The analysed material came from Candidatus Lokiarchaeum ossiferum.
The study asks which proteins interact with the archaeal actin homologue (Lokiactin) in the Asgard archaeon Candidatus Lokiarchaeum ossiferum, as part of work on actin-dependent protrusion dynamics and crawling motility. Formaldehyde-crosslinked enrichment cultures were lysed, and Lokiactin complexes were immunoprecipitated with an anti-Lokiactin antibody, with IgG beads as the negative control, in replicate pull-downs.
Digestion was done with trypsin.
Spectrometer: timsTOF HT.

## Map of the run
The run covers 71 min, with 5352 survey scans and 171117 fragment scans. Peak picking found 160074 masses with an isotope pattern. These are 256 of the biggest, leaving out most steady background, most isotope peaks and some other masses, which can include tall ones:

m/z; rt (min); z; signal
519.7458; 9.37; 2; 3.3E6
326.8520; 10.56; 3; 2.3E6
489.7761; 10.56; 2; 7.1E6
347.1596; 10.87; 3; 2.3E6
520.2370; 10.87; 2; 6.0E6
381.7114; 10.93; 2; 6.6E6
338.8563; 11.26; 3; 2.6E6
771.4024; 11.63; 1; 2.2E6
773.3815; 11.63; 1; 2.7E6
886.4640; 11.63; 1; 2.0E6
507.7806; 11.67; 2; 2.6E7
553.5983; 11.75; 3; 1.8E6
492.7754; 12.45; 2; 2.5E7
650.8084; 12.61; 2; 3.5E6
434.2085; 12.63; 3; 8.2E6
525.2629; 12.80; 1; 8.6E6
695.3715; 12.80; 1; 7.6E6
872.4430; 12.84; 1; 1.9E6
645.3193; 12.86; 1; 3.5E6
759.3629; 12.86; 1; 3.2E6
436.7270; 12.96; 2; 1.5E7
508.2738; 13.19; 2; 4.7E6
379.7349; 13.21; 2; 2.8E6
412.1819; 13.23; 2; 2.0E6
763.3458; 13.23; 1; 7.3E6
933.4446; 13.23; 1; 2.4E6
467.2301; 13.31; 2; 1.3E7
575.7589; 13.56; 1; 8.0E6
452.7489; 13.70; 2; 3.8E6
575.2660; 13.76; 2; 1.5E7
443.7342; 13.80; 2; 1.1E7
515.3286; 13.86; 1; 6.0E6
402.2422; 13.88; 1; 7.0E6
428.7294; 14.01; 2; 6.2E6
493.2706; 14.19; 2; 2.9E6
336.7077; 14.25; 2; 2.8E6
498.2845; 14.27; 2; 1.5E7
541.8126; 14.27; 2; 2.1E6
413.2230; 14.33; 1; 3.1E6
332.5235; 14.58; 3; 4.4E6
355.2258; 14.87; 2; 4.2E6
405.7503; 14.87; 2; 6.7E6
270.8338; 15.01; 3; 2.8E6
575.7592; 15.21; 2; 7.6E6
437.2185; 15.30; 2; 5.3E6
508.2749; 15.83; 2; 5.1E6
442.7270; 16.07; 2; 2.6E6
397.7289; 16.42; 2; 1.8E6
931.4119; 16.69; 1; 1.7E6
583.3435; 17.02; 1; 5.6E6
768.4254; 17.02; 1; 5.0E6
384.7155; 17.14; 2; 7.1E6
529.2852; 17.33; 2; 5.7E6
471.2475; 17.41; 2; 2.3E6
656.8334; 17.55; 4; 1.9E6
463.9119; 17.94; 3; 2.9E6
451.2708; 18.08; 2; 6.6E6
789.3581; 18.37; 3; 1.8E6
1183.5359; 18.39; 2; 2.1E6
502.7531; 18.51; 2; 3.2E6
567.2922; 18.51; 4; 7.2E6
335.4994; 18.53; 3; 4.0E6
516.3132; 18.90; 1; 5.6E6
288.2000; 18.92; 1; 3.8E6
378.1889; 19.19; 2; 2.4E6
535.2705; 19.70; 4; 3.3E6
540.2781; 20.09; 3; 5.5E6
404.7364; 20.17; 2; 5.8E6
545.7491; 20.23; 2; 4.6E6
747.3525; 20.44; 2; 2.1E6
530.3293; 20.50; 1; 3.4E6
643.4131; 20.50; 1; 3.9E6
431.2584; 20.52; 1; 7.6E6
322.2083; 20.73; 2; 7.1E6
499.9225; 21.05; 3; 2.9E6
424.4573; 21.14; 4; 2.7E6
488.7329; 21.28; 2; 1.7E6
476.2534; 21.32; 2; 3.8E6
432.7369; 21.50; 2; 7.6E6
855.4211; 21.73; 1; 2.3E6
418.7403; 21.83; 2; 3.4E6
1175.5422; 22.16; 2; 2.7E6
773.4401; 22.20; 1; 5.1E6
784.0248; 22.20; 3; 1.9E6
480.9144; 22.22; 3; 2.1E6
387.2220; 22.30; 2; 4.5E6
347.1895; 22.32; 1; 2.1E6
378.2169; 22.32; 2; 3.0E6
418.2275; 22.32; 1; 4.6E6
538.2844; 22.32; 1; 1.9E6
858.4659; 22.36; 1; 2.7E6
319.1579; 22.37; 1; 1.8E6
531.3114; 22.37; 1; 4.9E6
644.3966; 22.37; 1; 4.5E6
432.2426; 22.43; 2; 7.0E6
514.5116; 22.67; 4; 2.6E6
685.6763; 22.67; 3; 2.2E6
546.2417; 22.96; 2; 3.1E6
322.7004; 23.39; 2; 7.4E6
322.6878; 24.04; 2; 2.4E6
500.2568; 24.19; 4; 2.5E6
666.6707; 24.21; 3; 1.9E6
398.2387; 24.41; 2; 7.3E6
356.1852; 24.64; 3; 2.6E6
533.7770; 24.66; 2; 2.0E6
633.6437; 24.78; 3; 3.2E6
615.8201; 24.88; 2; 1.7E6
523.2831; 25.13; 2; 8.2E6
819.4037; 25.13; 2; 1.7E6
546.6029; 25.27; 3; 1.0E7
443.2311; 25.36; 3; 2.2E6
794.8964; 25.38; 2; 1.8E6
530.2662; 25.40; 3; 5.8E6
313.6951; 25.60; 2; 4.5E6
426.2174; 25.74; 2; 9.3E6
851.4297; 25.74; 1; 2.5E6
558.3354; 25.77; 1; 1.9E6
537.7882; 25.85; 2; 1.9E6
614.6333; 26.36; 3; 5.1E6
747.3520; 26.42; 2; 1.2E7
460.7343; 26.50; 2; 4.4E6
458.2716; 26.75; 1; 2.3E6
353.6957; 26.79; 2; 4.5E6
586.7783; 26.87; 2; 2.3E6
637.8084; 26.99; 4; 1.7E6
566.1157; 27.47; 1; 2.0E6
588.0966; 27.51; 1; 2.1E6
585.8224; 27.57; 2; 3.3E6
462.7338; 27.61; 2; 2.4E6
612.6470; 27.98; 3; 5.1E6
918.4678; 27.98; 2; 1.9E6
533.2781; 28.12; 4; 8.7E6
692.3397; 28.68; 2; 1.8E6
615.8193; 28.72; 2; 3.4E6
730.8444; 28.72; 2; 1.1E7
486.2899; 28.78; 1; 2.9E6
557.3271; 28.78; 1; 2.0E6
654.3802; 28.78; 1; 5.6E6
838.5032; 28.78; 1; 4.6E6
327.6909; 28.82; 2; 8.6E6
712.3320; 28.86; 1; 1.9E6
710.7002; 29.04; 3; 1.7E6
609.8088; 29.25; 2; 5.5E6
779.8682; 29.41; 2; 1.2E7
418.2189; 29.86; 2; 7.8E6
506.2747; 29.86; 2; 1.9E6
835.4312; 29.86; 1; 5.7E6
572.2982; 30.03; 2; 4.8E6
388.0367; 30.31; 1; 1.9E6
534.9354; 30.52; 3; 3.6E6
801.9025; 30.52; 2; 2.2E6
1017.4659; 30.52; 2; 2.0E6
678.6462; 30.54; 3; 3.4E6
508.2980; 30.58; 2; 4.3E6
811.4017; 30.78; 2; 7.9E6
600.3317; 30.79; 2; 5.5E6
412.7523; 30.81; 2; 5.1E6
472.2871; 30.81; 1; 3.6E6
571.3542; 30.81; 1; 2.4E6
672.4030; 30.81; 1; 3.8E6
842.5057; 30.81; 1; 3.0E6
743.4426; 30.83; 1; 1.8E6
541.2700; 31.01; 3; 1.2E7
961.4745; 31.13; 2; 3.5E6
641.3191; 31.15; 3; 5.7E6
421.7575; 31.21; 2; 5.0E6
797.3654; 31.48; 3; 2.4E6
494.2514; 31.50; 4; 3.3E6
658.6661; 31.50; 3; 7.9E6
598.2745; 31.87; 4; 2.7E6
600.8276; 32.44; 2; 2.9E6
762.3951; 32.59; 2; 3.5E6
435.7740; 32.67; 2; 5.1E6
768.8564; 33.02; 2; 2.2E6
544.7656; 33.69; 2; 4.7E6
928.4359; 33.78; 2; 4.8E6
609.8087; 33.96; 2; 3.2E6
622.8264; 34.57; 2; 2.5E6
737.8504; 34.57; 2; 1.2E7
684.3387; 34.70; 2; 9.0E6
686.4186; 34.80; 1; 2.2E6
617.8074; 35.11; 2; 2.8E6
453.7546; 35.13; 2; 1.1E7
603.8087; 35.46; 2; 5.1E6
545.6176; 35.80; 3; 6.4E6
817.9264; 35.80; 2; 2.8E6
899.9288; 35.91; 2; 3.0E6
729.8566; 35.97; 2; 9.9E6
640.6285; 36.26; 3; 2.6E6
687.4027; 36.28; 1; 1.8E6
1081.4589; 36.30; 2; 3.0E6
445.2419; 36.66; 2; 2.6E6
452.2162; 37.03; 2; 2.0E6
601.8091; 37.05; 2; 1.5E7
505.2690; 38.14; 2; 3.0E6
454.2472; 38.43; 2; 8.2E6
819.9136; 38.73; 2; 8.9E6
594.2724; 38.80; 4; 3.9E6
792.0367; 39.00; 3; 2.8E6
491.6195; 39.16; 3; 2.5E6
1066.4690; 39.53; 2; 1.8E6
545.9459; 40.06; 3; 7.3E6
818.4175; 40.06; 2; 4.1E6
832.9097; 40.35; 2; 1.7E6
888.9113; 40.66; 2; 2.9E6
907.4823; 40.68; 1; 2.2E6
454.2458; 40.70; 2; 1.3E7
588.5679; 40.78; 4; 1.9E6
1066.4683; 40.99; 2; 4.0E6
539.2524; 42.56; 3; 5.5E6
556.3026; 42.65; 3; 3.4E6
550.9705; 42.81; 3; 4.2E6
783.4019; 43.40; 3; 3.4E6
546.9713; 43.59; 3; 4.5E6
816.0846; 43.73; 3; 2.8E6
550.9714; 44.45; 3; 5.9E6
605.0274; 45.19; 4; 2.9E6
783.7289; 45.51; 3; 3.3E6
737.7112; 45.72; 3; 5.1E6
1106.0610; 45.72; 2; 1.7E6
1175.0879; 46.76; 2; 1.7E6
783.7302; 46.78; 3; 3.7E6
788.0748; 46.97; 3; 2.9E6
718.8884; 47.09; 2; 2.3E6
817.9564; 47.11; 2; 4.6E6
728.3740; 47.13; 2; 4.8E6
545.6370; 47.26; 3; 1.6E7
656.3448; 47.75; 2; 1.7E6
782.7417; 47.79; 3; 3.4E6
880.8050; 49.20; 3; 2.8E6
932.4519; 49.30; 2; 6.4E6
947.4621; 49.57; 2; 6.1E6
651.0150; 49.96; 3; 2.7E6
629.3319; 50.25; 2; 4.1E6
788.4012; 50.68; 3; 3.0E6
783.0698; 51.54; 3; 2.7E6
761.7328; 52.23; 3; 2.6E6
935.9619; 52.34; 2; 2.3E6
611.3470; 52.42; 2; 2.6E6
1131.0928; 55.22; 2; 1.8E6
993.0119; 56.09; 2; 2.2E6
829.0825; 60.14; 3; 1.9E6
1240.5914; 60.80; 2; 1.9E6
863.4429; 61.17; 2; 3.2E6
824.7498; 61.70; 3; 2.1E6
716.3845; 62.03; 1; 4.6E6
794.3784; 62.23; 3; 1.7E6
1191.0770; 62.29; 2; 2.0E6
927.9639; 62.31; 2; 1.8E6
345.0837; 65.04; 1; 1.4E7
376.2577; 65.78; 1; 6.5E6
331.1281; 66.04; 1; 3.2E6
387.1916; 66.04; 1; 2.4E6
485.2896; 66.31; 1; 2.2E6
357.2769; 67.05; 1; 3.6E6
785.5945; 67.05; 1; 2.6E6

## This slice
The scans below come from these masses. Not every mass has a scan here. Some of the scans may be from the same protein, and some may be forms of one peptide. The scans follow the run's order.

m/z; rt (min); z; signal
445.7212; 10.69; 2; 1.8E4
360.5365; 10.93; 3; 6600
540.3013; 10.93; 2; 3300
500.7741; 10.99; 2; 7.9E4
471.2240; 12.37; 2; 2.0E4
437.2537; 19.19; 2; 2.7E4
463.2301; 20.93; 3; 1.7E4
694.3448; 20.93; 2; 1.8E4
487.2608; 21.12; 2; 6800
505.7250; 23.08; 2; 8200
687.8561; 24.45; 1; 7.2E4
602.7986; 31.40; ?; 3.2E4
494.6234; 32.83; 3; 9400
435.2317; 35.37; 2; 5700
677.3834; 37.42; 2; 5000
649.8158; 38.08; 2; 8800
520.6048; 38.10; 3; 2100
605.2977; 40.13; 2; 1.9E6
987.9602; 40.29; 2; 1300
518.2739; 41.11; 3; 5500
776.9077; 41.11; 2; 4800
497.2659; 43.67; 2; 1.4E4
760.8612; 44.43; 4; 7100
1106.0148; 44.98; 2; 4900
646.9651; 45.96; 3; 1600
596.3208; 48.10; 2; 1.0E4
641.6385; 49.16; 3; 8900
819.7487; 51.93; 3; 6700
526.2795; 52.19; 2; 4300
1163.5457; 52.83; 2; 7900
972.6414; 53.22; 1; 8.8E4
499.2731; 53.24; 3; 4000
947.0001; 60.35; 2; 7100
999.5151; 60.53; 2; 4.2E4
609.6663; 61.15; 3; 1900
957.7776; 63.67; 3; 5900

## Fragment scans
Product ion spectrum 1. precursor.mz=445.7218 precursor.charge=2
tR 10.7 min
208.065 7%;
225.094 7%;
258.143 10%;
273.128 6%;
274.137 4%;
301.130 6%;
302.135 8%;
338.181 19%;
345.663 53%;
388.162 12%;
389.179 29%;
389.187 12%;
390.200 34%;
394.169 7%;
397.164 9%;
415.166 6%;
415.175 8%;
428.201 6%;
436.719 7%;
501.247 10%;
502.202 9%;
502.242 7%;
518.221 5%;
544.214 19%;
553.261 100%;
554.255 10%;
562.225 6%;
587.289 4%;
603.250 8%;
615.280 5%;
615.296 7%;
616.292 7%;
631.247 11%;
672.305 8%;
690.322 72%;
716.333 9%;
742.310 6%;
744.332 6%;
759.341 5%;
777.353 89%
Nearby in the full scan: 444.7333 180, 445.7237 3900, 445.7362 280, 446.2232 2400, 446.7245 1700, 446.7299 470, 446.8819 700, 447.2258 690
Assignments: y2-18 (258.143); int(HY) (301.130); b3 (338.181); y5^2+ (345.663); int(SHY) (388.162); y6^2+ (389.179); y3 (390.200); int(HYN) (415.175); parent-18^2+ (436.719); b4 (501.247); int(SHYN) (502.202); int(HYNE) (544.214); y4 (553.261); b5 (615.296); y5-18 (672.305); y5 (690.322); a6 (716.333); b6 (744.332); y6-18 (759.341); y6 (777.353)
Candidate peptides:
#1 LSHYNEK, high, 99%

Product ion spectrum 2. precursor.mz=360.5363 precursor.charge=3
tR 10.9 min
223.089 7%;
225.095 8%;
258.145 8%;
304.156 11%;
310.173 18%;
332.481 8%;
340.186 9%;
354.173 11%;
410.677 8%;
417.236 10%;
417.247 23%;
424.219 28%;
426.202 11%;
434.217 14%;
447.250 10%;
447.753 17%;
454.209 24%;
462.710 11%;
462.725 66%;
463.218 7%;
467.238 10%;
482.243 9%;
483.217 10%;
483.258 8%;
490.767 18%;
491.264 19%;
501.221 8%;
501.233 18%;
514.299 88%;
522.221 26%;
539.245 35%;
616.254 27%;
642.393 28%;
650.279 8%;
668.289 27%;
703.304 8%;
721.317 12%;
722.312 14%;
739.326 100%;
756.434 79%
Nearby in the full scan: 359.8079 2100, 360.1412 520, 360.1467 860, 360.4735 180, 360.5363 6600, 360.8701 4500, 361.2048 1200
Assignments: int(PLE) (340.186); y3 (417.247); y7^2+ (447.250); int(SHNK) (467.238); y8^2+ (490.767); y8^2+ 13C (491.264); y4 (514.299); y5 (642.393); y6 (756.434)
Candidate peptides:
#1 VSHNKPLER, high, 99%

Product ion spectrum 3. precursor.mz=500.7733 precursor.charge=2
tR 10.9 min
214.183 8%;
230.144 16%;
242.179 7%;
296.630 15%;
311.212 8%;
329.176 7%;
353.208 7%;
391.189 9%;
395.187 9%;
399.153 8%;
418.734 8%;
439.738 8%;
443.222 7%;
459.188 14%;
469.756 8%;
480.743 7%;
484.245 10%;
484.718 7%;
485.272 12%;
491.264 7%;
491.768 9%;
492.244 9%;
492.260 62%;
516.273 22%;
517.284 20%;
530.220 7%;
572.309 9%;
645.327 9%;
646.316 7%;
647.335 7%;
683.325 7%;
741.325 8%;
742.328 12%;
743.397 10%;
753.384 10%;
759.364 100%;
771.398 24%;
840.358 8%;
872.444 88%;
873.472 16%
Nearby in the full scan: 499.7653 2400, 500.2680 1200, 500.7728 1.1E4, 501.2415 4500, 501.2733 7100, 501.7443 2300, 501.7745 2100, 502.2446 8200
Assignments: b4 (485.272); parent-18^2+ (491.768); parent-17^2+ (492.260); y5 (516.273); b5 (572.309); y6 (645.327); b6-17 (683.325); y7-17 (742.328); y7 (759.364); y8 (872.444)
Candidate peptides:
#1 KLNESQGPK, medium, 75%

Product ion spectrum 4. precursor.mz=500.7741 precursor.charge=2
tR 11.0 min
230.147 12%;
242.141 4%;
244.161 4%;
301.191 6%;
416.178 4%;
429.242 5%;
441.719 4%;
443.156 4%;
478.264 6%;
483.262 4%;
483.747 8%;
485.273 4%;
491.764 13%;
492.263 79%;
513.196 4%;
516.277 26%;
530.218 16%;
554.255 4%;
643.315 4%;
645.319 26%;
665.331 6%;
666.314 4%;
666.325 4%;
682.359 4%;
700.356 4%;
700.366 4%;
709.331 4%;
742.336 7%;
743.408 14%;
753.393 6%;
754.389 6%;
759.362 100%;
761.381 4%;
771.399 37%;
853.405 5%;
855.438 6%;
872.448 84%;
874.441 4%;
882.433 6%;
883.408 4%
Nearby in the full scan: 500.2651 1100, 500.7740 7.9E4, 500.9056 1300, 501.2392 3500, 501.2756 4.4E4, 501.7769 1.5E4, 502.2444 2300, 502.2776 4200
Assignments: y2 (244.161); y3 (301.191); y4 (429.242); b4 (485.273); parent-18^2+ (491.764); parent-17^2+ (492.263); y5 (516.277); y6 (645.319); b6-18 (682.359); b6 (700.366); y7-17 (742.336); y7 (759.362); y8 (872.448)
Candidate peptides:
#1 KLNESQGPK, medium, 75%

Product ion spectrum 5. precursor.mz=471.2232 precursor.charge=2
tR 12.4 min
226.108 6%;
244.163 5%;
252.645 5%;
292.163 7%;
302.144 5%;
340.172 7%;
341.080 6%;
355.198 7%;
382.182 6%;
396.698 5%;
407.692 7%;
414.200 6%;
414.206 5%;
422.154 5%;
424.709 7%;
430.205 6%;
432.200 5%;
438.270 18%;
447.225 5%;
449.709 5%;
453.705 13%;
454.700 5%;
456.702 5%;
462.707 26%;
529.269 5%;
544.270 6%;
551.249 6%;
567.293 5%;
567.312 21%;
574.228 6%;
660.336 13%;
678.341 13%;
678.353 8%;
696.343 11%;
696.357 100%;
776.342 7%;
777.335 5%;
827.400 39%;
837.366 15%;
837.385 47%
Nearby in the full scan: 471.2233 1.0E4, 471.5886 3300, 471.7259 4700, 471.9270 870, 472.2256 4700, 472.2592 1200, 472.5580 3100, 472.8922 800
Assignments: int(YK) (292.163); y5-17^2+ (340.172); y6^2+ (414.200); int(EEY) (422.154); y3 (438.270); parent-17^2+ (462.707); y4 (567.312); y5-18 (678.341); y5 (696.357); b6-18 (777.335); y6 (827.400)
Candidate peptides:
#1 NMEEYKK, fairly high, 95%

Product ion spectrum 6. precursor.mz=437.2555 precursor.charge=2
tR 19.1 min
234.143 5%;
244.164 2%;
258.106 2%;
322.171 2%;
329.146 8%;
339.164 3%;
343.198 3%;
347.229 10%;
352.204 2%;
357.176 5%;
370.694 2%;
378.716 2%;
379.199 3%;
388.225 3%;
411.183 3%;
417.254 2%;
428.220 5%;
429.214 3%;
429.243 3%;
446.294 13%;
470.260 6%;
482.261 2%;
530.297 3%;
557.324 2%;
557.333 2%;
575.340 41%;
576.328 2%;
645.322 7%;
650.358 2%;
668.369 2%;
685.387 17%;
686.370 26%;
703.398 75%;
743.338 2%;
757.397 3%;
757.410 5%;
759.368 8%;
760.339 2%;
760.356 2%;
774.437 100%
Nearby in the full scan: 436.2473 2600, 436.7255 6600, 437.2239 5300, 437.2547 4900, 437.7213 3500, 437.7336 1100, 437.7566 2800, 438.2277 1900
Assignments: y2 (234.143); int(QE) (258.106); int(AQE) (329.146); int(QEV-18) (339.164); y6-18^2+ (343.198); y3 (347.229); y6^2+ (352.204); int(QEV) (357.176); y7-18^2+ (378.716); b4-17 (411.183); b4 (428.220); y4 (446.294); int(QEVI) (470.260); y5-18 (557.333); y5 (575.340); y6-18 (685.387); y6-17 (686.370); y6 (703.398); y7-17 (757.410); y7 (774.437)
Candidate peptides:
#1 VAQEVISK, high, 99%

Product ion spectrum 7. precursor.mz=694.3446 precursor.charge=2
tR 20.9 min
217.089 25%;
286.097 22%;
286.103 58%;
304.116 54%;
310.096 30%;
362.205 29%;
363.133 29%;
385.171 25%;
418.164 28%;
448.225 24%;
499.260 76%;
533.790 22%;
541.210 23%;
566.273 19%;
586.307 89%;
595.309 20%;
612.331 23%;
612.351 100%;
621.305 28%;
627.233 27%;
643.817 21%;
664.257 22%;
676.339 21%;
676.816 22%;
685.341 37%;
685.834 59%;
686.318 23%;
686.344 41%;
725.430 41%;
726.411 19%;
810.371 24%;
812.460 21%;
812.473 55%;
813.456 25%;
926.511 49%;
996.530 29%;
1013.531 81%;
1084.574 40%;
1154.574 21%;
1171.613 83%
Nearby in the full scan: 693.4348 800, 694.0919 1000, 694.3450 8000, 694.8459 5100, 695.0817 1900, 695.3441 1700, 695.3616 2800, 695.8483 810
Assignments: b3-18 (286.103); b3 (304.116); y3 (362.205); y4 (499.260); y10-18^2+ (533.790); y11^2+ (586.307); y5-17 (595.309); y5 (612.351); y12^2+ (643.817); parent-18^2+ (685.341); parent-17^2+ (685.834); y6 (725.430); y7 (812.460); y8 (926.511); y9-17 (996.530); y9 (1013.531); y10 (1084.574); y11-17 (1154.574); y11 (1171.613)
Candidate peptides:
#1 TDSASNSILHSQK, high, 99%

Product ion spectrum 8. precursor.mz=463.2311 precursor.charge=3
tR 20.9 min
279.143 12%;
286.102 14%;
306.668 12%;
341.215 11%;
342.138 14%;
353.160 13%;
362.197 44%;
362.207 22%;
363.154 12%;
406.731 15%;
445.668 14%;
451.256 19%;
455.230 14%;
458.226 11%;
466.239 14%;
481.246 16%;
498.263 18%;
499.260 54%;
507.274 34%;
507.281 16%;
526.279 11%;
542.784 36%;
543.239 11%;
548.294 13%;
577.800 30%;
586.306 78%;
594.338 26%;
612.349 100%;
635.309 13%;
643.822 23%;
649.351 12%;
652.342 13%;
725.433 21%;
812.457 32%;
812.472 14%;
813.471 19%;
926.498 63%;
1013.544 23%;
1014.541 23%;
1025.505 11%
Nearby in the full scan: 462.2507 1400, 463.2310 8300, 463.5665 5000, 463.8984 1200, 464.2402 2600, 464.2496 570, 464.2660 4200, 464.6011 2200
Same neutral mass as scan 7, in a different charge state and at about the same time. Shared peaks include scan 7's y4, y5, y6, y7, y8, y9, y11^2+ and y12^2+.
Assignments: b3-18 (286.102); y10^3+ (362.197); y3 (362.207); y7^2+ (406.731); int(LHSQ) (466.239); y4-18 (481.246); y9-18^2+ (498.263); y4 (499.260); y9^2+ (507.274); y10^2+ (542.784); y11-17^2+ (577.800); y11^2+ (586.306); y5-18 (594.338); y5 (612.349); y12-17^2+ (635.309); y12^2+ (643.822); y6 (725.433); y7 (812.457); y8 (926.498); y9 (1013.544); y9 13C (1014.541)
Candidate peptides:
#1 TDSASNSILHSQK, high, 99%

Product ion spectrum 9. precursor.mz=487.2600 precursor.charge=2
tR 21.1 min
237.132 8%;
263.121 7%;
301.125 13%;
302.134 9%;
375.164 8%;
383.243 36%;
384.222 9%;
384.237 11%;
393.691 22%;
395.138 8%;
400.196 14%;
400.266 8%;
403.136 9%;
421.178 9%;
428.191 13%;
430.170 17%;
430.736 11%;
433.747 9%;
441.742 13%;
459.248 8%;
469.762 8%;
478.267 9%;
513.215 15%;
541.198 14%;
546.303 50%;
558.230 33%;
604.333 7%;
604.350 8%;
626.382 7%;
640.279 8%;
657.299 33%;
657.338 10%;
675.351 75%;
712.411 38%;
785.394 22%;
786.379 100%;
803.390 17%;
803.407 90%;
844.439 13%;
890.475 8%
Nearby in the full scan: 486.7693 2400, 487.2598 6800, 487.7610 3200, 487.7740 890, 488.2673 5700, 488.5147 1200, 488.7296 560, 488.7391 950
Assignments: y3 (383.243); y6-17^2+ (393.691); int(YHV) (400.196); int(EYH) (430.170); y4 (546.303); int(QEYH) (558.230); y5-18 (657.338); y5 (675.351); y6-18 (785.394); y6-17 (786.379); y6 (803.407)
Candidate peptides:
#1 GLQEYHVK, high, 99%

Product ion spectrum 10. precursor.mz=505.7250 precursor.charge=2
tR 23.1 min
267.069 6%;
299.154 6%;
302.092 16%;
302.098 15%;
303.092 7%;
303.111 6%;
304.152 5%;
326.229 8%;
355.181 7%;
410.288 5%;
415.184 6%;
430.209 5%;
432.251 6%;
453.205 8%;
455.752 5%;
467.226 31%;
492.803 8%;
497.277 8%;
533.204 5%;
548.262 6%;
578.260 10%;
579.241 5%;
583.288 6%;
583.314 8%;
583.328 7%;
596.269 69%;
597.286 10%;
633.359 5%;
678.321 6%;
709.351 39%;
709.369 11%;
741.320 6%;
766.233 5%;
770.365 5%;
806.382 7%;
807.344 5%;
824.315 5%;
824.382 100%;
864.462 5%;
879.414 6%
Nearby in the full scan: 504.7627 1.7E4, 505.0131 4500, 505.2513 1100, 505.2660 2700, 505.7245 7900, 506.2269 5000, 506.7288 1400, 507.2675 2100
Assignments: b3 (302.098); y5^2+ (355.181); b4 (415.184); y3 (467.226); y4-18 (578.260); y4-17 (579.241); y4 (596.269); y5 (709.351); y6 (824.382)
Candidate peptides:
#1 DADIEYER, high, 99%

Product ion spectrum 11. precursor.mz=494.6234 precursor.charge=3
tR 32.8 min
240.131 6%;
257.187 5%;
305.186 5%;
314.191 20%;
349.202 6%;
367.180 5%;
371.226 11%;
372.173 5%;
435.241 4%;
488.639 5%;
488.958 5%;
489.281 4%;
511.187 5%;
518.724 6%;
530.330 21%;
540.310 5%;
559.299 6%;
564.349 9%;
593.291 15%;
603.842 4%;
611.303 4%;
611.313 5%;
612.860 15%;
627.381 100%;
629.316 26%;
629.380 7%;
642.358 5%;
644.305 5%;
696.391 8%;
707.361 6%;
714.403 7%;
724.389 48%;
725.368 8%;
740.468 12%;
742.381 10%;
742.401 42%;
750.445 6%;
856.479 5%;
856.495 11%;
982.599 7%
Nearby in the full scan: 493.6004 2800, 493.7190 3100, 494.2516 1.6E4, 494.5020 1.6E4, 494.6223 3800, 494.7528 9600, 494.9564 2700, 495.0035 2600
Assignments: b2-18 (240.131); y6-18^2+ (305.186); y6^2+ (314.191); b3 (371.226); parent-17^3+ (488.958); y5 (530.330); b5-18 (611.303); y11^2+ (612.860); y6 (627.381); b5 (629.316); a6 (714.403); b6-18 (724.389); b6-17 (725.368); y7 (740.468); b6 (742.401); y9 (982.599)
Candidate peptides:
#1 EKLEEILPTGPKK, high, 99%

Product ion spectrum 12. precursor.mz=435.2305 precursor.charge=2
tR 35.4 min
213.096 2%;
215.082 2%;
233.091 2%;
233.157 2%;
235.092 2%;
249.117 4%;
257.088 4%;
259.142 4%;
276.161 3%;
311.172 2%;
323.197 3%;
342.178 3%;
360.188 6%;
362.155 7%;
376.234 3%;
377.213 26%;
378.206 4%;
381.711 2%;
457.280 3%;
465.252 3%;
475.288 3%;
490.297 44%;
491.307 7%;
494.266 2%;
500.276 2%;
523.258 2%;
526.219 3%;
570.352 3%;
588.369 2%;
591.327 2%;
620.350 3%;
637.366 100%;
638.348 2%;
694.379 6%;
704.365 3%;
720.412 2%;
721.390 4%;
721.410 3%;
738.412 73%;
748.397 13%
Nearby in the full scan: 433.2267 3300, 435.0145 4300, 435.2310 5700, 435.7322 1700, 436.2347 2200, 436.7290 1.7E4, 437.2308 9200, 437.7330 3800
Assignments: b2-18 (215.082); y2-17 (259.142); y3-17 (360.188); b3-18 (362.155); y3 (377.213); y4 (490.297); y5 (637.366); y6-17 (721.390); y6 (738.412)
Candidate peptides:
#1 MTFLTTR, high, 99%

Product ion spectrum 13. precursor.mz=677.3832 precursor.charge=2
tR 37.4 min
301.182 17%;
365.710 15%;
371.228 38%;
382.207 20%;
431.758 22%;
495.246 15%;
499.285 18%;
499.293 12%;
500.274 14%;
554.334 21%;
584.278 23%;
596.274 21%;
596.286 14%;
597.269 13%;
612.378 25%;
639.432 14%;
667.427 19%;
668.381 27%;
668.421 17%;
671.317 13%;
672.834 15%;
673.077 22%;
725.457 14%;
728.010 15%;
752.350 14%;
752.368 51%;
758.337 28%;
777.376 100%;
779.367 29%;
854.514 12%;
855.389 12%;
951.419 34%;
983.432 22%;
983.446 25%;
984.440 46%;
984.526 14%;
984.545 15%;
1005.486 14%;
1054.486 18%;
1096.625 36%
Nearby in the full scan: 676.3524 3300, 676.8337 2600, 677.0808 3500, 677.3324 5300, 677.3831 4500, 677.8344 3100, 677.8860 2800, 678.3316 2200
Against scan 11, the neutral mass is about 128.10 Da lighter. Recurring here: scan 11's b3. Moved by the same mass: scan 11's y6 to 499.285 (y5 here), y7 to 612.378 (y6 here), y9 to 854.514 (y8 here).
Assignments: y3 (301.182); b3 (371.228); y5 (499.285); b4 (500.274); y6 (612.378); parent-18^2+ (668.381); y7 (725.457); y8 (854.514); y10 (1096.625)
Candidate peptides:
#1 EKLEEILPTGPK, high, 99%

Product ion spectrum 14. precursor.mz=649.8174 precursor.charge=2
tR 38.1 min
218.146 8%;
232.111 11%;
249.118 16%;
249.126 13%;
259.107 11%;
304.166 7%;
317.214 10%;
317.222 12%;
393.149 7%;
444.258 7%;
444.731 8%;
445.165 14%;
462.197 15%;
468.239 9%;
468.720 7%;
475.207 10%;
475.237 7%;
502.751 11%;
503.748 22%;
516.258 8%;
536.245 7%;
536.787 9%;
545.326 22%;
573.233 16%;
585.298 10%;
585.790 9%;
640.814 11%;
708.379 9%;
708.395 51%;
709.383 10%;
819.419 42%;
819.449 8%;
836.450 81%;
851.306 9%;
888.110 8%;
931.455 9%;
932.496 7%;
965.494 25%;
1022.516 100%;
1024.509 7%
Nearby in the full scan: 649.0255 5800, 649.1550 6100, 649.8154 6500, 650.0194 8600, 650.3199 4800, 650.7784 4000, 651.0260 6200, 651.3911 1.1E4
Assignments: y2 (218.146); a2 (249.126); b2-18 (259.107); y3 (317.222); b4-18 (445.165); int(FGEQ) (462.197); y9-18^2+ (502.751); y5 (545.326); b5-18 (573.233); y10^2+ (585.298); parent-18^2+ (640.814); y6 (708.395); y7-17 (819.419); y7 (836.450); b7-18 (851.306); y8 (965.494); y9 (1022.516)
Candidate peptides:
#1 EFGEQYDIVAK, high, 99%

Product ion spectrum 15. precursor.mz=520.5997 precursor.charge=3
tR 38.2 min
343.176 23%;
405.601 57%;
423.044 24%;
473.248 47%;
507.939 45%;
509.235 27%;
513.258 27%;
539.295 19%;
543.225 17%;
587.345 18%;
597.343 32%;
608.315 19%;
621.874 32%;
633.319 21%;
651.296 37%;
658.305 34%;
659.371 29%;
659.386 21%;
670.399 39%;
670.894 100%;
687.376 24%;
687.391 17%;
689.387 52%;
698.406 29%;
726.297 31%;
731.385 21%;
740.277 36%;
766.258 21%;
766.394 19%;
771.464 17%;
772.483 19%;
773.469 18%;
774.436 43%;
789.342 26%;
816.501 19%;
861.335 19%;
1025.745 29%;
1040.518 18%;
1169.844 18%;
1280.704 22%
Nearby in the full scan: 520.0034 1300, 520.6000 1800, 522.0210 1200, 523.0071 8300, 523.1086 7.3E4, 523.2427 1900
Assignments: y5 (587.345); y12-17^2+ (633.319); b6 (658.305); y7 (771.464); b7 (789.342)
Candidate peptides:
#1 YNHSVGMLALTPEK, low, 60%

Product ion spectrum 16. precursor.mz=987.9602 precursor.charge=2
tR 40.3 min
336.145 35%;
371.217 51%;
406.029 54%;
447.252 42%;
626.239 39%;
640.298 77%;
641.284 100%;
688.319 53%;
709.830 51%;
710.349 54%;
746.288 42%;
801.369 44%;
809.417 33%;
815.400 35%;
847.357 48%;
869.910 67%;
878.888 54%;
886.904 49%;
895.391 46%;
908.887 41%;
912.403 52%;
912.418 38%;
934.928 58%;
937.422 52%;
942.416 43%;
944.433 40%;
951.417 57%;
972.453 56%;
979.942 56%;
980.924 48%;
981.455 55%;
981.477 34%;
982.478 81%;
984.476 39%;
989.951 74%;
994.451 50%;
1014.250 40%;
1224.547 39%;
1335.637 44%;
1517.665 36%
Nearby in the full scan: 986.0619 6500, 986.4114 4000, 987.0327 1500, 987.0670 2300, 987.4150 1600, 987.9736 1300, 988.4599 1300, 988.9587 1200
Assignments: y5 (640.298); y16-18^2+ (886.904); y8 (981.477); b10 (994.451); b13 (1335.637); y13 (1517.665)
Candidate peptides:
#1 AIVSSGYSNDPIMSNYEK, low, 60%

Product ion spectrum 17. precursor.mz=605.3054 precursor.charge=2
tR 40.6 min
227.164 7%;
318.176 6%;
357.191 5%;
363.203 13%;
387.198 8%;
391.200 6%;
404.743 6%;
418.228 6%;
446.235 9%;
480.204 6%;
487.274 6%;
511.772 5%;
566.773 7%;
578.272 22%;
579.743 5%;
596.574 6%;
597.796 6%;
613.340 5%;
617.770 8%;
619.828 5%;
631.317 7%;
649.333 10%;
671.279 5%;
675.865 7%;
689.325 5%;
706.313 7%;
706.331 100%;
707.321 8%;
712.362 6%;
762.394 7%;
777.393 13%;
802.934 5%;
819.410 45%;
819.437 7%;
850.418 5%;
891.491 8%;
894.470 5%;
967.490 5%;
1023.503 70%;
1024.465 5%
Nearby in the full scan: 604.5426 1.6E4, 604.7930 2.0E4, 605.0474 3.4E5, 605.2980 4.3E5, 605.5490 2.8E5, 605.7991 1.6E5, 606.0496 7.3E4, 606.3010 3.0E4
Assignments: a4 (363.203); b4 (391.200); y5 (578.272); y6 (706.331); y7 (819.410); y9 (1023.503)
Candidate peptides:
#1 SVGFLQC[Carbamidomethyl]VGSR, fairly high, 90%

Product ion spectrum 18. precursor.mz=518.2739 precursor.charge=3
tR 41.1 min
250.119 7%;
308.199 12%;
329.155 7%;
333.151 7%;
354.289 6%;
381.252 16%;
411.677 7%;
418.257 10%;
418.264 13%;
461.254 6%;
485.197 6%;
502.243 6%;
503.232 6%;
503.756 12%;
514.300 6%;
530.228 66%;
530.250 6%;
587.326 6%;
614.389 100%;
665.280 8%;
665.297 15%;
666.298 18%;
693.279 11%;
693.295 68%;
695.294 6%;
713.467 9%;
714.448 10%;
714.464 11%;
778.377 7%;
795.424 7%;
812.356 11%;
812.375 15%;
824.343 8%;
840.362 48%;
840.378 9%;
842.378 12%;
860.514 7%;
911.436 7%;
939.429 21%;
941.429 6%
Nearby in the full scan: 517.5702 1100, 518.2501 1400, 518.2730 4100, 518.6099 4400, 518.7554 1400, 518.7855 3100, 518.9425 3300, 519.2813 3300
Assignments: b3 (329.155); b7-18^2+ (411.677); y4 (418.264); b5 (530.228); y6 (614.389); a6 (665.297); b6 (693.295); y7 (713.467); b7 (840.362); y8 (860.514); a8 (911.436); b8 (939.429)
Candidate peptides:
#1 RDGSNYFVPVAISK, fairly high, 90%

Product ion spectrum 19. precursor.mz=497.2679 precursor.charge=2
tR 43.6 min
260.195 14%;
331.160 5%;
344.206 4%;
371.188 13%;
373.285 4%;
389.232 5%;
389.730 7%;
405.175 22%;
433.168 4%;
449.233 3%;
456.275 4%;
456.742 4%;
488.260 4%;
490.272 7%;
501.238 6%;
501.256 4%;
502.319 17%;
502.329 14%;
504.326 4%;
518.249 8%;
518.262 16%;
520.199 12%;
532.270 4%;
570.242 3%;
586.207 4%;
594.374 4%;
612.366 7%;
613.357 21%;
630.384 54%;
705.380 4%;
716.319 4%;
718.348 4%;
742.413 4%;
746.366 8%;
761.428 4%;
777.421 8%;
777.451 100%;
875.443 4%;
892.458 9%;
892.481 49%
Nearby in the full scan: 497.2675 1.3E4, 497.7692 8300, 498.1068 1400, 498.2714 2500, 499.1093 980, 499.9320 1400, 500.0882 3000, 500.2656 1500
Assignments: y2 (260.195); y3 (373.285); y6^2+ (389.232); int(FQE) (405.175); parent-18^2+ (488.260); y4 (502.319); int(FQEL) (518.262); y5-18 (612.366); y5-17 (613.357); y5 (630.384); b6-18 (716.319); y6 (777.451); y7-17 (875.443); y7 (892.481)
Candidate peptides:
#1 TDFQELLK, high, 99%

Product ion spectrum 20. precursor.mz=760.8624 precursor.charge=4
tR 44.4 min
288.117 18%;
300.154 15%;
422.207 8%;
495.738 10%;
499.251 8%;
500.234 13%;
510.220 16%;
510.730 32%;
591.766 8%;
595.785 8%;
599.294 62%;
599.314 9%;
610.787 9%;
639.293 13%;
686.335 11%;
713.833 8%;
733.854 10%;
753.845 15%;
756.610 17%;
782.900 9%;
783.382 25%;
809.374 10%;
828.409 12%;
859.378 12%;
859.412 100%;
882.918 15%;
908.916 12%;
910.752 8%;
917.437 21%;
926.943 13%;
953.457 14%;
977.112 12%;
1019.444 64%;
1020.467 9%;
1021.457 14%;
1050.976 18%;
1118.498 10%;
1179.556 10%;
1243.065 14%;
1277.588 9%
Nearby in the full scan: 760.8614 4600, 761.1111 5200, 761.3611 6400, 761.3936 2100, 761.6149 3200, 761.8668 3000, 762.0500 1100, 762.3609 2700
Assignments: int(SAE) (288.117); y5^2+ (300.154); y8^2+ (510.220); y5 (599.294); b7 (686.335); parent-17^4+ (756.610); b9 (828.409); y7 (859.412); b18^2+ (882.918); b19-18^2+ (917.437); b20-17^2+ (953.457); y8 (1019.444); y9 (1118.498)
Candidate peptides:
#1 LGSAEVEAAINSHDAVAESAVC[Carbamidomethyl]PYPHSMK, fairly high, 90%

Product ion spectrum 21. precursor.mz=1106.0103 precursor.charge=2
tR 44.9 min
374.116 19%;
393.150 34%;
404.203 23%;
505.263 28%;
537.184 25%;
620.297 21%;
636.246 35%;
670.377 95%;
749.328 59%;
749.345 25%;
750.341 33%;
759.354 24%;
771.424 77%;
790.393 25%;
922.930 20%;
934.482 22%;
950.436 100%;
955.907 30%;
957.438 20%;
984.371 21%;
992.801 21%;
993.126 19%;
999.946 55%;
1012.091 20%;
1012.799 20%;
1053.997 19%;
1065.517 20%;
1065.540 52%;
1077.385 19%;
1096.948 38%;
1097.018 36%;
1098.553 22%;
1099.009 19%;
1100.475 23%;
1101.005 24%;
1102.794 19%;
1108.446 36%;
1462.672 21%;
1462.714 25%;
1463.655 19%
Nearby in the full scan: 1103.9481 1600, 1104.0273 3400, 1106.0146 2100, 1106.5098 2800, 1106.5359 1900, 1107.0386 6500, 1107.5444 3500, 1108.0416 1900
Assignments: b4 (505.263); int(YEDE) (537.184); b5 (620.297); y6 (670.377); b6 (749.328); y7 (771.424); y8 (934.482); y17^2+ (999.946); y9 (1065.540); parent-18^2+ (1097.018); y13 (1462.672)
Candidate peptides:
#1 VIYEDEPDNAMYTPDLTPK, fairly high, 90%

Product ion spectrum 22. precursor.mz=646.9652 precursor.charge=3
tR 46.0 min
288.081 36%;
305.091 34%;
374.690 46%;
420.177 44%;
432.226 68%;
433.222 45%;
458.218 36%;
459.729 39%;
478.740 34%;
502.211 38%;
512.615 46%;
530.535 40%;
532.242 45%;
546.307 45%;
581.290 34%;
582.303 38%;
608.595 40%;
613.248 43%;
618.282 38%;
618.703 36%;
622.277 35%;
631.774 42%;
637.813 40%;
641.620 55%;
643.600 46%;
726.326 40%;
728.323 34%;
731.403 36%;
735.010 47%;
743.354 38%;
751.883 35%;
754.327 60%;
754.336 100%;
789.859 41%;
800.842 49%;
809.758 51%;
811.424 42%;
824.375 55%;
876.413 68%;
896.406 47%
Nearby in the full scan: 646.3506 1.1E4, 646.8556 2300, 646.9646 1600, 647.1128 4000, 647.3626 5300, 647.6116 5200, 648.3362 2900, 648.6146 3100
Assignments: b4 (432.226); y9^2+ (532.242); y13^2+ (754.336); b8 (876.413); y16^2+ (896.406)
Candidate peptides:
#1 FGVQLTDDGMFM[Oxidation]EAHPK, very low, 35%
#2 FGVQLTDDGM[Oxidation]FMEAHPK, very low, 25%
The doubt is over which residue is modified.

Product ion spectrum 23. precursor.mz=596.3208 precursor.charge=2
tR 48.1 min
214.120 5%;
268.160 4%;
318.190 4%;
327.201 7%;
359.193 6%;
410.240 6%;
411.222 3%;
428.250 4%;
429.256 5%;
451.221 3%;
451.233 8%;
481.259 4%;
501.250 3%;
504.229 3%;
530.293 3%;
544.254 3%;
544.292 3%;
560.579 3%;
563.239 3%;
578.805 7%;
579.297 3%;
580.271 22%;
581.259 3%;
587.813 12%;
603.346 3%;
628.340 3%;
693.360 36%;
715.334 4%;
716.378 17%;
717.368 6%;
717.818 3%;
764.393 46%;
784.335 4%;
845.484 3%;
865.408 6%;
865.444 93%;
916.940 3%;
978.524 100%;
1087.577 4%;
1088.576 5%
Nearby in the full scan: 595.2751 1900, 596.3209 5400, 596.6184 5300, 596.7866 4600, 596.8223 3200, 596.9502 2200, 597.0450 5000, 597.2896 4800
Assignments: b2 (214.120); b3 (327.201); b4-18 (410.240); b4-17 (411.222); b4 (428.250); y3 (451.233); y8-17^2+ (481.259); y9-18^2+ (530.293); y4-17 (563.239); y4 (580.271); parent-17^2+ (587.813); y5 (693.360); y6 (764.393); y7 (865.444); y8 (978.524)
Candidate peptides:
#1 NVLTAIEFER, high, 99%

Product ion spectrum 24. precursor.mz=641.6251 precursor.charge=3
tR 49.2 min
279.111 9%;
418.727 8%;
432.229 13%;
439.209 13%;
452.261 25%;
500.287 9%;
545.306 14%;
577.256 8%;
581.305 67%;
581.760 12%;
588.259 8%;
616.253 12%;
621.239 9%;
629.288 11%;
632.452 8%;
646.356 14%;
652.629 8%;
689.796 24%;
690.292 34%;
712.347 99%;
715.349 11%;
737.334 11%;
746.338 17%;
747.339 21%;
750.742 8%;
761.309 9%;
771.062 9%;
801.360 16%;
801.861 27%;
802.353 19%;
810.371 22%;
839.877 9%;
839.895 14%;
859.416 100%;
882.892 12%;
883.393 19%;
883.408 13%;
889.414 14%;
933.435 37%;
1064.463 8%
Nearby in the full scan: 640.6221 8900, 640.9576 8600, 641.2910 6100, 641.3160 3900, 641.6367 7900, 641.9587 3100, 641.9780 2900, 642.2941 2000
Assignments: b4 (432.229); y4 (452.261); b5 (545.306); y5 (581.305); y10^2+ (581.760); b6 (646.356); y12^2+ (689.796); y12^2+ 13C (690.292); y6 (712.347); y13-18^2+ (737.334); y13^2+ (746.338); y14-18^2+ (801.360); y14-17^2+ (801.861); y14^2+ (810.371); y7 (859.416); b9 (933.435); b10 (1064.463)
Candidate peptides:
#1 FGVQLTDDGMFMEAHPK, high, 99%

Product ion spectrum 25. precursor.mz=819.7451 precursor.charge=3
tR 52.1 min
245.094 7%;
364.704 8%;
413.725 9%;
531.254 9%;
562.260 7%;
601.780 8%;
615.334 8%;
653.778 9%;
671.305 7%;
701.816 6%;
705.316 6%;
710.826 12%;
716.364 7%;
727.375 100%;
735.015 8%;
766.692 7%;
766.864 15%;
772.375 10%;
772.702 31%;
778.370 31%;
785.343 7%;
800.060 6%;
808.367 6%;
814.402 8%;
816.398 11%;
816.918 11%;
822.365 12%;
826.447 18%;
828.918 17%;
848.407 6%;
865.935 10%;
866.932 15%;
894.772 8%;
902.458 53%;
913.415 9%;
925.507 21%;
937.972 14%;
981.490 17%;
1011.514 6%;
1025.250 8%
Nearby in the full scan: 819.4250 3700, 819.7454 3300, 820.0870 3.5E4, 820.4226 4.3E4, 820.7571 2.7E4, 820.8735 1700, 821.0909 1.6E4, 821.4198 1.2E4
Assignments: y8^2+ (413.725); y5 (531.254); b11^2+ (653.778); b12-17^2+ (701.816); b6 (705.316); y7 (727.375); b13^2+ (766.864); b14^2+ (816.398); y8 (826.447); b15^2+ (865.935); y9 (925.507)
Candidate peptides:
#1 ADEEFLNSREDIIVVPVPDSGR, fairly high, 90%

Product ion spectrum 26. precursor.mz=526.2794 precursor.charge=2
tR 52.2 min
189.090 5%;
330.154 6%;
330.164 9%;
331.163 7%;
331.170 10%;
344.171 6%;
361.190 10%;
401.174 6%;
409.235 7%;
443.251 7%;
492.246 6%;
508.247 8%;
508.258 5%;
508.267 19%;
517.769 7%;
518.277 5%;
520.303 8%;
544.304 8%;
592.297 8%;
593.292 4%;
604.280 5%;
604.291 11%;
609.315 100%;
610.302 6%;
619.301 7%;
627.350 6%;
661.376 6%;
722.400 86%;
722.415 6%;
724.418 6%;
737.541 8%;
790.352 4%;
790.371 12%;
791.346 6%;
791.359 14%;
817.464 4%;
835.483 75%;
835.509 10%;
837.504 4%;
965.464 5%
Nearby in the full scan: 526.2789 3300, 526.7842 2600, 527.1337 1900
Assignments: a2 (189.090); b3 (330.164); y2-17 (344.171); b4 (443.251); y3 (508.267); parent-17^2+ (517.769); b5 (544.304); y4 (609.315); y5 (722.400); y6 (835.483)
Candidate peptides:
#1 SEILTFWR, high, 99%

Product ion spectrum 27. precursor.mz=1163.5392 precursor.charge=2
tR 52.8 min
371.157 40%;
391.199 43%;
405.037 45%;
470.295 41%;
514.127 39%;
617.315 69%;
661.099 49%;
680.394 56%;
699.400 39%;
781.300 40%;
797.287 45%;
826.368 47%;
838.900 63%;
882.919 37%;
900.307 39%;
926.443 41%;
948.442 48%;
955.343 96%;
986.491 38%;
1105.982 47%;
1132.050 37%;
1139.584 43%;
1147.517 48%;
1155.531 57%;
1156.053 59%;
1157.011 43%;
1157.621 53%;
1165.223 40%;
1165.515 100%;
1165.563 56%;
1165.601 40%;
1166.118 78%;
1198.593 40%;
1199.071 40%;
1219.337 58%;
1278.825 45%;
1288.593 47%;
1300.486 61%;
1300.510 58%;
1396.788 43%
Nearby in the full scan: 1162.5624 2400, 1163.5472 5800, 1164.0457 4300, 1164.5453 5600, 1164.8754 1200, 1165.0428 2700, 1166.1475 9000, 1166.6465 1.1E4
Assignments: b7-18 (680.394); y7 (797.287); y9 (955.343); b11 (1157.621); y12 (1300.486)
Candidate peptides:
#1 VPTTVSLNTIMVDGTGMC[Carbamidomethyl]GGC[Carbamidomethyl]R, low, 60%

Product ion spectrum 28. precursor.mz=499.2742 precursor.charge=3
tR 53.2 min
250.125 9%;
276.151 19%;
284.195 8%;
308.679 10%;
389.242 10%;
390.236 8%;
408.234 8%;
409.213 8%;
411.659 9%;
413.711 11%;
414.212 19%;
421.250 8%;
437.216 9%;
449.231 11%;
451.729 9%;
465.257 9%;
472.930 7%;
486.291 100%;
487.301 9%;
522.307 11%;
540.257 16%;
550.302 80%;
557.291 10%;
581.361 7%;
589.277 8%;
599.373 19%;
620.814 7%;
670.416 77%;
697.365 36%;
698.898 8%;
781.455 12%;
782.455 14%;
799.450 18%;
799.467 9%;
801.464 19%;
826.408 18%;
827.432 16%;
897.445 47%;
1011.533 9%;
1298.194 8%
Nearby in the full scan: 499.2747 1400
Assignments: y2 (276.151); int(GLL) (284.195); y3 (389.242); b7^2+ (413.711); b4 (437.216); b8^2+ (449.231); y8-17^2+ (465.257); y4 (486.291); b5 (550.302); y5-18 (581.361); y5 (599.373); y6 (670.416); b6 (697.365); y7-18 (781.455); y7 (799.450); b7 (826.408); b8 (897.445)
Candidate peptides:
#1 EHGLLFEALPLEK, high, 98%

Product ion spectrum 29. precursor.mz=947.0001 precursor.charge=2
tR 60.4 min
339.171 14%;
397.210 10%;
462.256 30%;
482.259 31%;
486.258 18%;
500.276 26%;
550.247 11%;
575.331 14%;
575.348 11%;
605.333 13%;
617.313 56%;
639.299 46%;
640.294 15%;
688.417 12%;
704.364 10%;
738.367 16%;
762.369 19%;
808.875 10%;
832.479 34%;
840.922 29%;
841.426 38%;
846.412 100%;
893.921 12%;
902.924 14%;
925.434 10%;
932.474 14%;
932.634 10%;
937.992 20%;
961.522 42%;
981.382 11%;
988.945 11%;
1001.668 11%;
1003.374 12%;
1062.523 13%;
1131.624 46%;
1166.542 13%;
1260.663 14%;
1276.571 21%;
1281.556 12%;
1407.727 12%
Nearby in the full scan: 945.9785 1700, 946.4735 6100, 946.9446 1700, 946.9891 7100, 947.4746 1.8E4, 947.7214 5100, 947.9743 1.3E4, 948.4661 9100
Assignments: y4 (462.256); b5 (486.258); y5 (575.348); y6 (688.417); y13^2+ (704.364); b7 (762.369); y8 (832.479); y16^2+ (840.922); y16^2+ 13C (841.426); b9 (932.474); parent-18^2+ (937.992); y9 (961.522); y11 (1131.624); y12 (1260.663); y13 (1407.727)
Candidate peptides:
#1 IVSGEFEGIEGSILSLDK, high, 99%

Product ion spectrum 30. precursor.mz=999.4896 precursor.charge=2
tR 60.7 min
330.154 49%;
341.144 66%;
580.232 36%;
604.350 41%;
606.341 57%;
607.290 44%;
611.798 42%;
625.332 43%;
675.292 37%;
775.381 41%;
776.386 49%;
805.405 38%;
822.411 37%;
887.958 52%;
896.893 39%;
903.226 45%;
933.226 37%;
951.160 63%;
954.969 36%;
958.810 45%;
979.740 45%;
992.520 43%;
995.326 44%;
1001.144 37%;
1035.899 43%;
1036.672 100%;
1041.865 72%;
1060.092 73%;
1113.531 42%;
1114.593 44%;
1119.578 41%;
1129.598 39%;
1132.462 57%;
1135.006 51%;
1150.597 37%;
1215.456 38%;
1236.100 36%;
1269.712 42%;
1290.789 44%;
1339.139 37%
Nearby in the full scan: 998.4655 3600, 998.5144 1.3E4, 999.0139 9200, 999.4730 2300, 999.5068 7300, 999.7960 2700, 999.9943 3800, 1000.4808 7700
Assignments: b5 (606.341); y6 (776.386); b7 (822.411)
Candidate peptides:
#1 MFTLIESEGLTPVSWC[Carbamidomethyl]K, low, 60%

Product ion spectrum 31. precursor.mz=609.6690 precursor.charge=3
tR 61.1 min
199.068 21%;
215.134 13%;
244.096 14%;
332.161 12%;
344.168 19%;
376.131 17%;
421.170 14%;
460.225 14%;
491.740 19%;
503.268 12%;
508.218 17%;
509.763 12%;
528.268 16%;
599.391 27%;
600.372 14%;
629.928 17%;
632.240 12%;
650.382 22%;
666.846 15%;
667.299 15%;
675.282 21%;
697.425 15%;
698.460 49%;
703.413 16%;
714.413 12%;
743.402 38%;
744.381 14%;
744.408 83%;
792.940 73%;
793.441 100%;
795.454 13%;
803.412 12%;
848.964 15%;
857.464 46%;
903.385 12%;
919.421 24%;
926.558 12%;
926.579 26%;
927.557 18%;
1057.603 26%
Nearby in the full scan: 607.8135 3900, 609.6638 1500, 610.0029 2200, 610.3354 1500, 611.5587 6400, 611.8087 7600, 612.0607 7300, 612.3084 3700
Assignments: b5 (528.268); y6 (599.391); y12^2+ (650.382); y7 (698.460); y14^2+ (743.402); y15^2+ (792.940); y15^2+ 13C (793.441); y16^2+ (857.464); y9 (926.558); y10 (1057.603)
Candidate peptides:
#1 LEVGEEIMDLVGPLGKK, high, 99%

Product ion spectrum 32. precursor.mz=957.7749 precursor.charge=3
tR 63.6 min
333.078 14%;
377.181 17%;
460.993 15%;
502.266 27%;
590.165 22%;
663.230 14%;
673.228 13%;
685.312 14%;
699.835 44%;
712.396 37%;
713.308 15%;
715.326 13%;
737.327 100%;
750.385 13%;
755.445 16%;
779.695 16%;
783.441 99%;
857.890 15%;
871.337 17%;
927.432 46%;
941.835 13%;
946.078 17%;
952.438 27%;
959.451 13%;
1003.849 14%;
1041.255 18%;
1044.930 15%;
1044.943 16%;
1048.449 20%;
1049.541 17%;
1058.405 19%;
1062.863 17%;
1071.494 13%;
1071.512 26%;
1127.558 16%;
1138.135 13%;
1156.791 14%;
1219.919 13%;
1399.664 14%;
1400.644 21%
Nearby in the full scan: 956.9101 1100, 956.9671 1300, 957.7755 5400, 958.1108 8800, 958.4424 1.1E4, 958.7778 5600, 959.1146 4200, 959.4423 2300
Assignments: no assignments
Candidate peptides: unknown

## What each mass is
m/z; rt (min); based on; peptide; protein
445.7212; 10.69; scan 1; LSHYNEK; Sulfide dehydrogenase subunit beta (A0ABY6HUQ4)
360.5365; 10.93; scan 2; VSHNKPLER; CoB--CoM heterodisulfide reductase iron-sulfur subunit A (A0ABY6HQG4)
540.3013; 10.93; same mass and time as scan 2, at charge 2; VSHNKPLER; CoB--CoM heterodisulfide reductase iron-sulfur subunit A (A0ABY6HQG4)
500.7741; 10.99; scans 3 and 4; KLNESQGPK (uncertain); -
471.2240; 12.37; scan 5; NMEEYKK; Acetate--CoA ligase (A0ABY6HZQ2)
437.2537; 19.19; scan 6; VAQEVISK; Formate dehydrogenase subunit beta (A0ABY6HMU2)
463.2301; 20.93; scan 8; TDSASNSILHSQK; Formate dehydrogenase subunit beta (A0ABY6HMU2)
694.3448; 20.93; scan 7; TDSASNSILHSQK; Formate dehydrogenase subunit beta (A0ABY6HMU2)
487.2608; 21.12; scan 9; GLQEYHVK; phenylalanine--tRNA ligase (A0ABY6HRR2)
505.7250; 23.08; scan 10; DADIEYER; Formate dehydrogenase subunit beta (A0ABY6HMU2)
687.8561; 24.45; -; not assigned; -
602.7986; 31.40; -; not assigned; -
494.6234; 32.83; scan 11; EKLEEILPTGPKK; 50S ribosomal protein L24 (A0ABY6HY79)
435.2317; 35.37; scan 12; MTFLTTR; Formate dehydrogenase subunit beta (A0ABY6HMU2)
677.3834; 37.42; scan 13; EKLEEILPTGPK; 50S ribosomal protein L24 (A0ABY6HY79)
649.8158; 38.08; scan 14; EFGEQYDIVAK; Damage-inducible protein DinB (A0ABY6HLW4)
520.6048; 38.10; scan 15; YNHSVGMLALTPEK (uncertain); Zinc-ribbon domain-containing protein (A0ABY6HV97), if the peptide is right
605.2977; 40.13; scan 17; SVGFLQC[Carbamidomethyl]VGSR; CoB--CoM heterodisulfide reductase iron-sulfur subunit A (A0ABY6HQG4)
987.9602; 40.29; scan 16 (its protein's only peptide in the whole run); AIVSSGYSNDPIMSNYEK (uncertain); Sensor histidine kinase RcsC (A0ABY6HRM0), if the peptide is right (rests on one peptide)
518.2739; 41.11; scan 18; RDGSNYFVPVAISK; 50S ribosomal protein L24 (A0ABY6HY79)
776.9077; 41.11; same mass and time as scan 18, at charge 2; RDGSNYFVPVAISK; 50S ribosomal protein L24 (A0ABY6HY79)
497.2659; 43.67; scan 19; TDFQELLK; Formate dehydrogenase subunit beta (A0ABY6HMU2)
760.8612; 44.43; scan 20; LGSAEVEAAINSHDAVAESAVC[Carbamidomethyl]PYPHSMK; Acetate--CoA ligase (A0ABY6HZQ2)
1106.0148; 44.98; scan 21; VIYEDEPDNAMYTPDLTPK; phenylalanine--tRNA ligase (A0ABY6HRR2)
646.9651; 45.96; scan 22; FGVQLTDDGMFM[Oxidation]EAHPK (only a guess); CoB--CoM heterodisulfide reductase iron-sulfur subunit A (A0ABY6HQG4), if the peptide is right
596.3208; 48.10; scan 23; NVLTAIEFER; CoB--CoM heterodisulfide reductase iron-sulfur subunit A (A0ABY6HQG4)
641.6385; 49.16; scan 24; FGVQLTDDGMFMEAHPK; CoB--CoM heterodisulfide reductase iron-sulfur subunit A (A0ABY6HQG4)
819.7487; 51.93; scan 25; ADEEFLNSREDIIVVPVPDSGR; purF
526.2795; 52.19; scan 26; SEILTFWR; Damage-inducible protein DinB (A0ABY6HLW4)
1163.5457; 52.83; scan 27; VPTTVSLNTIMVDGTGMC[Carbamidomethyl]GGC[Carbamidomethyl]R (uncertain); Sulfide dehydrogenase subunit beta (A0ABY6HUQ4), if the peptide is right
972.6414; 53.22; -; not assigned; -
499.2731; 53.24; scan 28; EHGLLFEALPLEK; purF
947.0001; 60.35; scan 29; IVSGEFEGIEGSILSLDK; 50S ribosomal protein L24 (A0ABY6HY79)
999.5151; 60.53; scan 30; MFTLIESEGLTPVSWC[Carbamidomethyl]K (uncertain); Zinc-ribbon domain-containing protein (A0ABY6HV97), if the peptide is right
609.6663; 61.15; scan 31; LEVGEEIMDLVGPLGKK; Sulfide dehydrogenase subunit beta (A0ABY6HUQ4)
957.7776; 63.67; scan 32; not assigned; -

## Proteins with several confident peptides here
- Scans 1 and 31: 2 peptides of Sulfide dehydrogenase subunit beta (NEF87_003530, A0ABY6HUQ4). These scans cover residues 79-95 and 277-283 of its 299 residues. Scan 27 may belong here too.
- Scans 2, 17, 23 and 24: 4 peptides of CoB--CoM heterodisulfide reductase iron-sulfur subunit A (NEF87_002030, A0ABY6HQG4). These scans cover residues 132-140, 350-359, 382-392 and 510-526 of its 661 residues. Scan 22 may belong here too.
- Scans 5 and 20: 2 peptides of Acetate--CoA ligase (NEF87_005086, A0ABY6HZQ2). These scans cover residues 26-32 and 548-576 of its 672 residues.
- Scans 6, 7, 8, 10, 12 and 19: 5 peptides of Formate dehydrogenase subunit beta (NEF87_000179, A0ABY6HMU2). These scans cover residues 8-15, 65-77, 136-143, 234-241 and 298-304 of its 360 residues.
- Scans 9 and 21: 2 peptides of phenylalanine--tRNA ligase (NEF87_002479, A0ABY6HRR2). These scans cover residues 75-82 and 266-284 of its 563 residues.
- Scans 11, 13, 18 and 29: 4 peptides of 50S ribosomal protein L24 (NEF87_003557, A0ABY6HY79). These scans cover residues 54-71, 86-99 and 127-139 of its 144 residues.
- Scans 14 and 26: 2 peptides of Damage-inducible protein DinB (NEF87_000783, A0ABY6HLW4). These scans cover residues 66-76 and 80-87 of its 160 residues.
- Scans 25 and 28: 2 peptides of Amidophosphoribosyltransferase (purF, A0ABY6I124). These scans cover residues 65-77 and 293-314 of its 495 residues.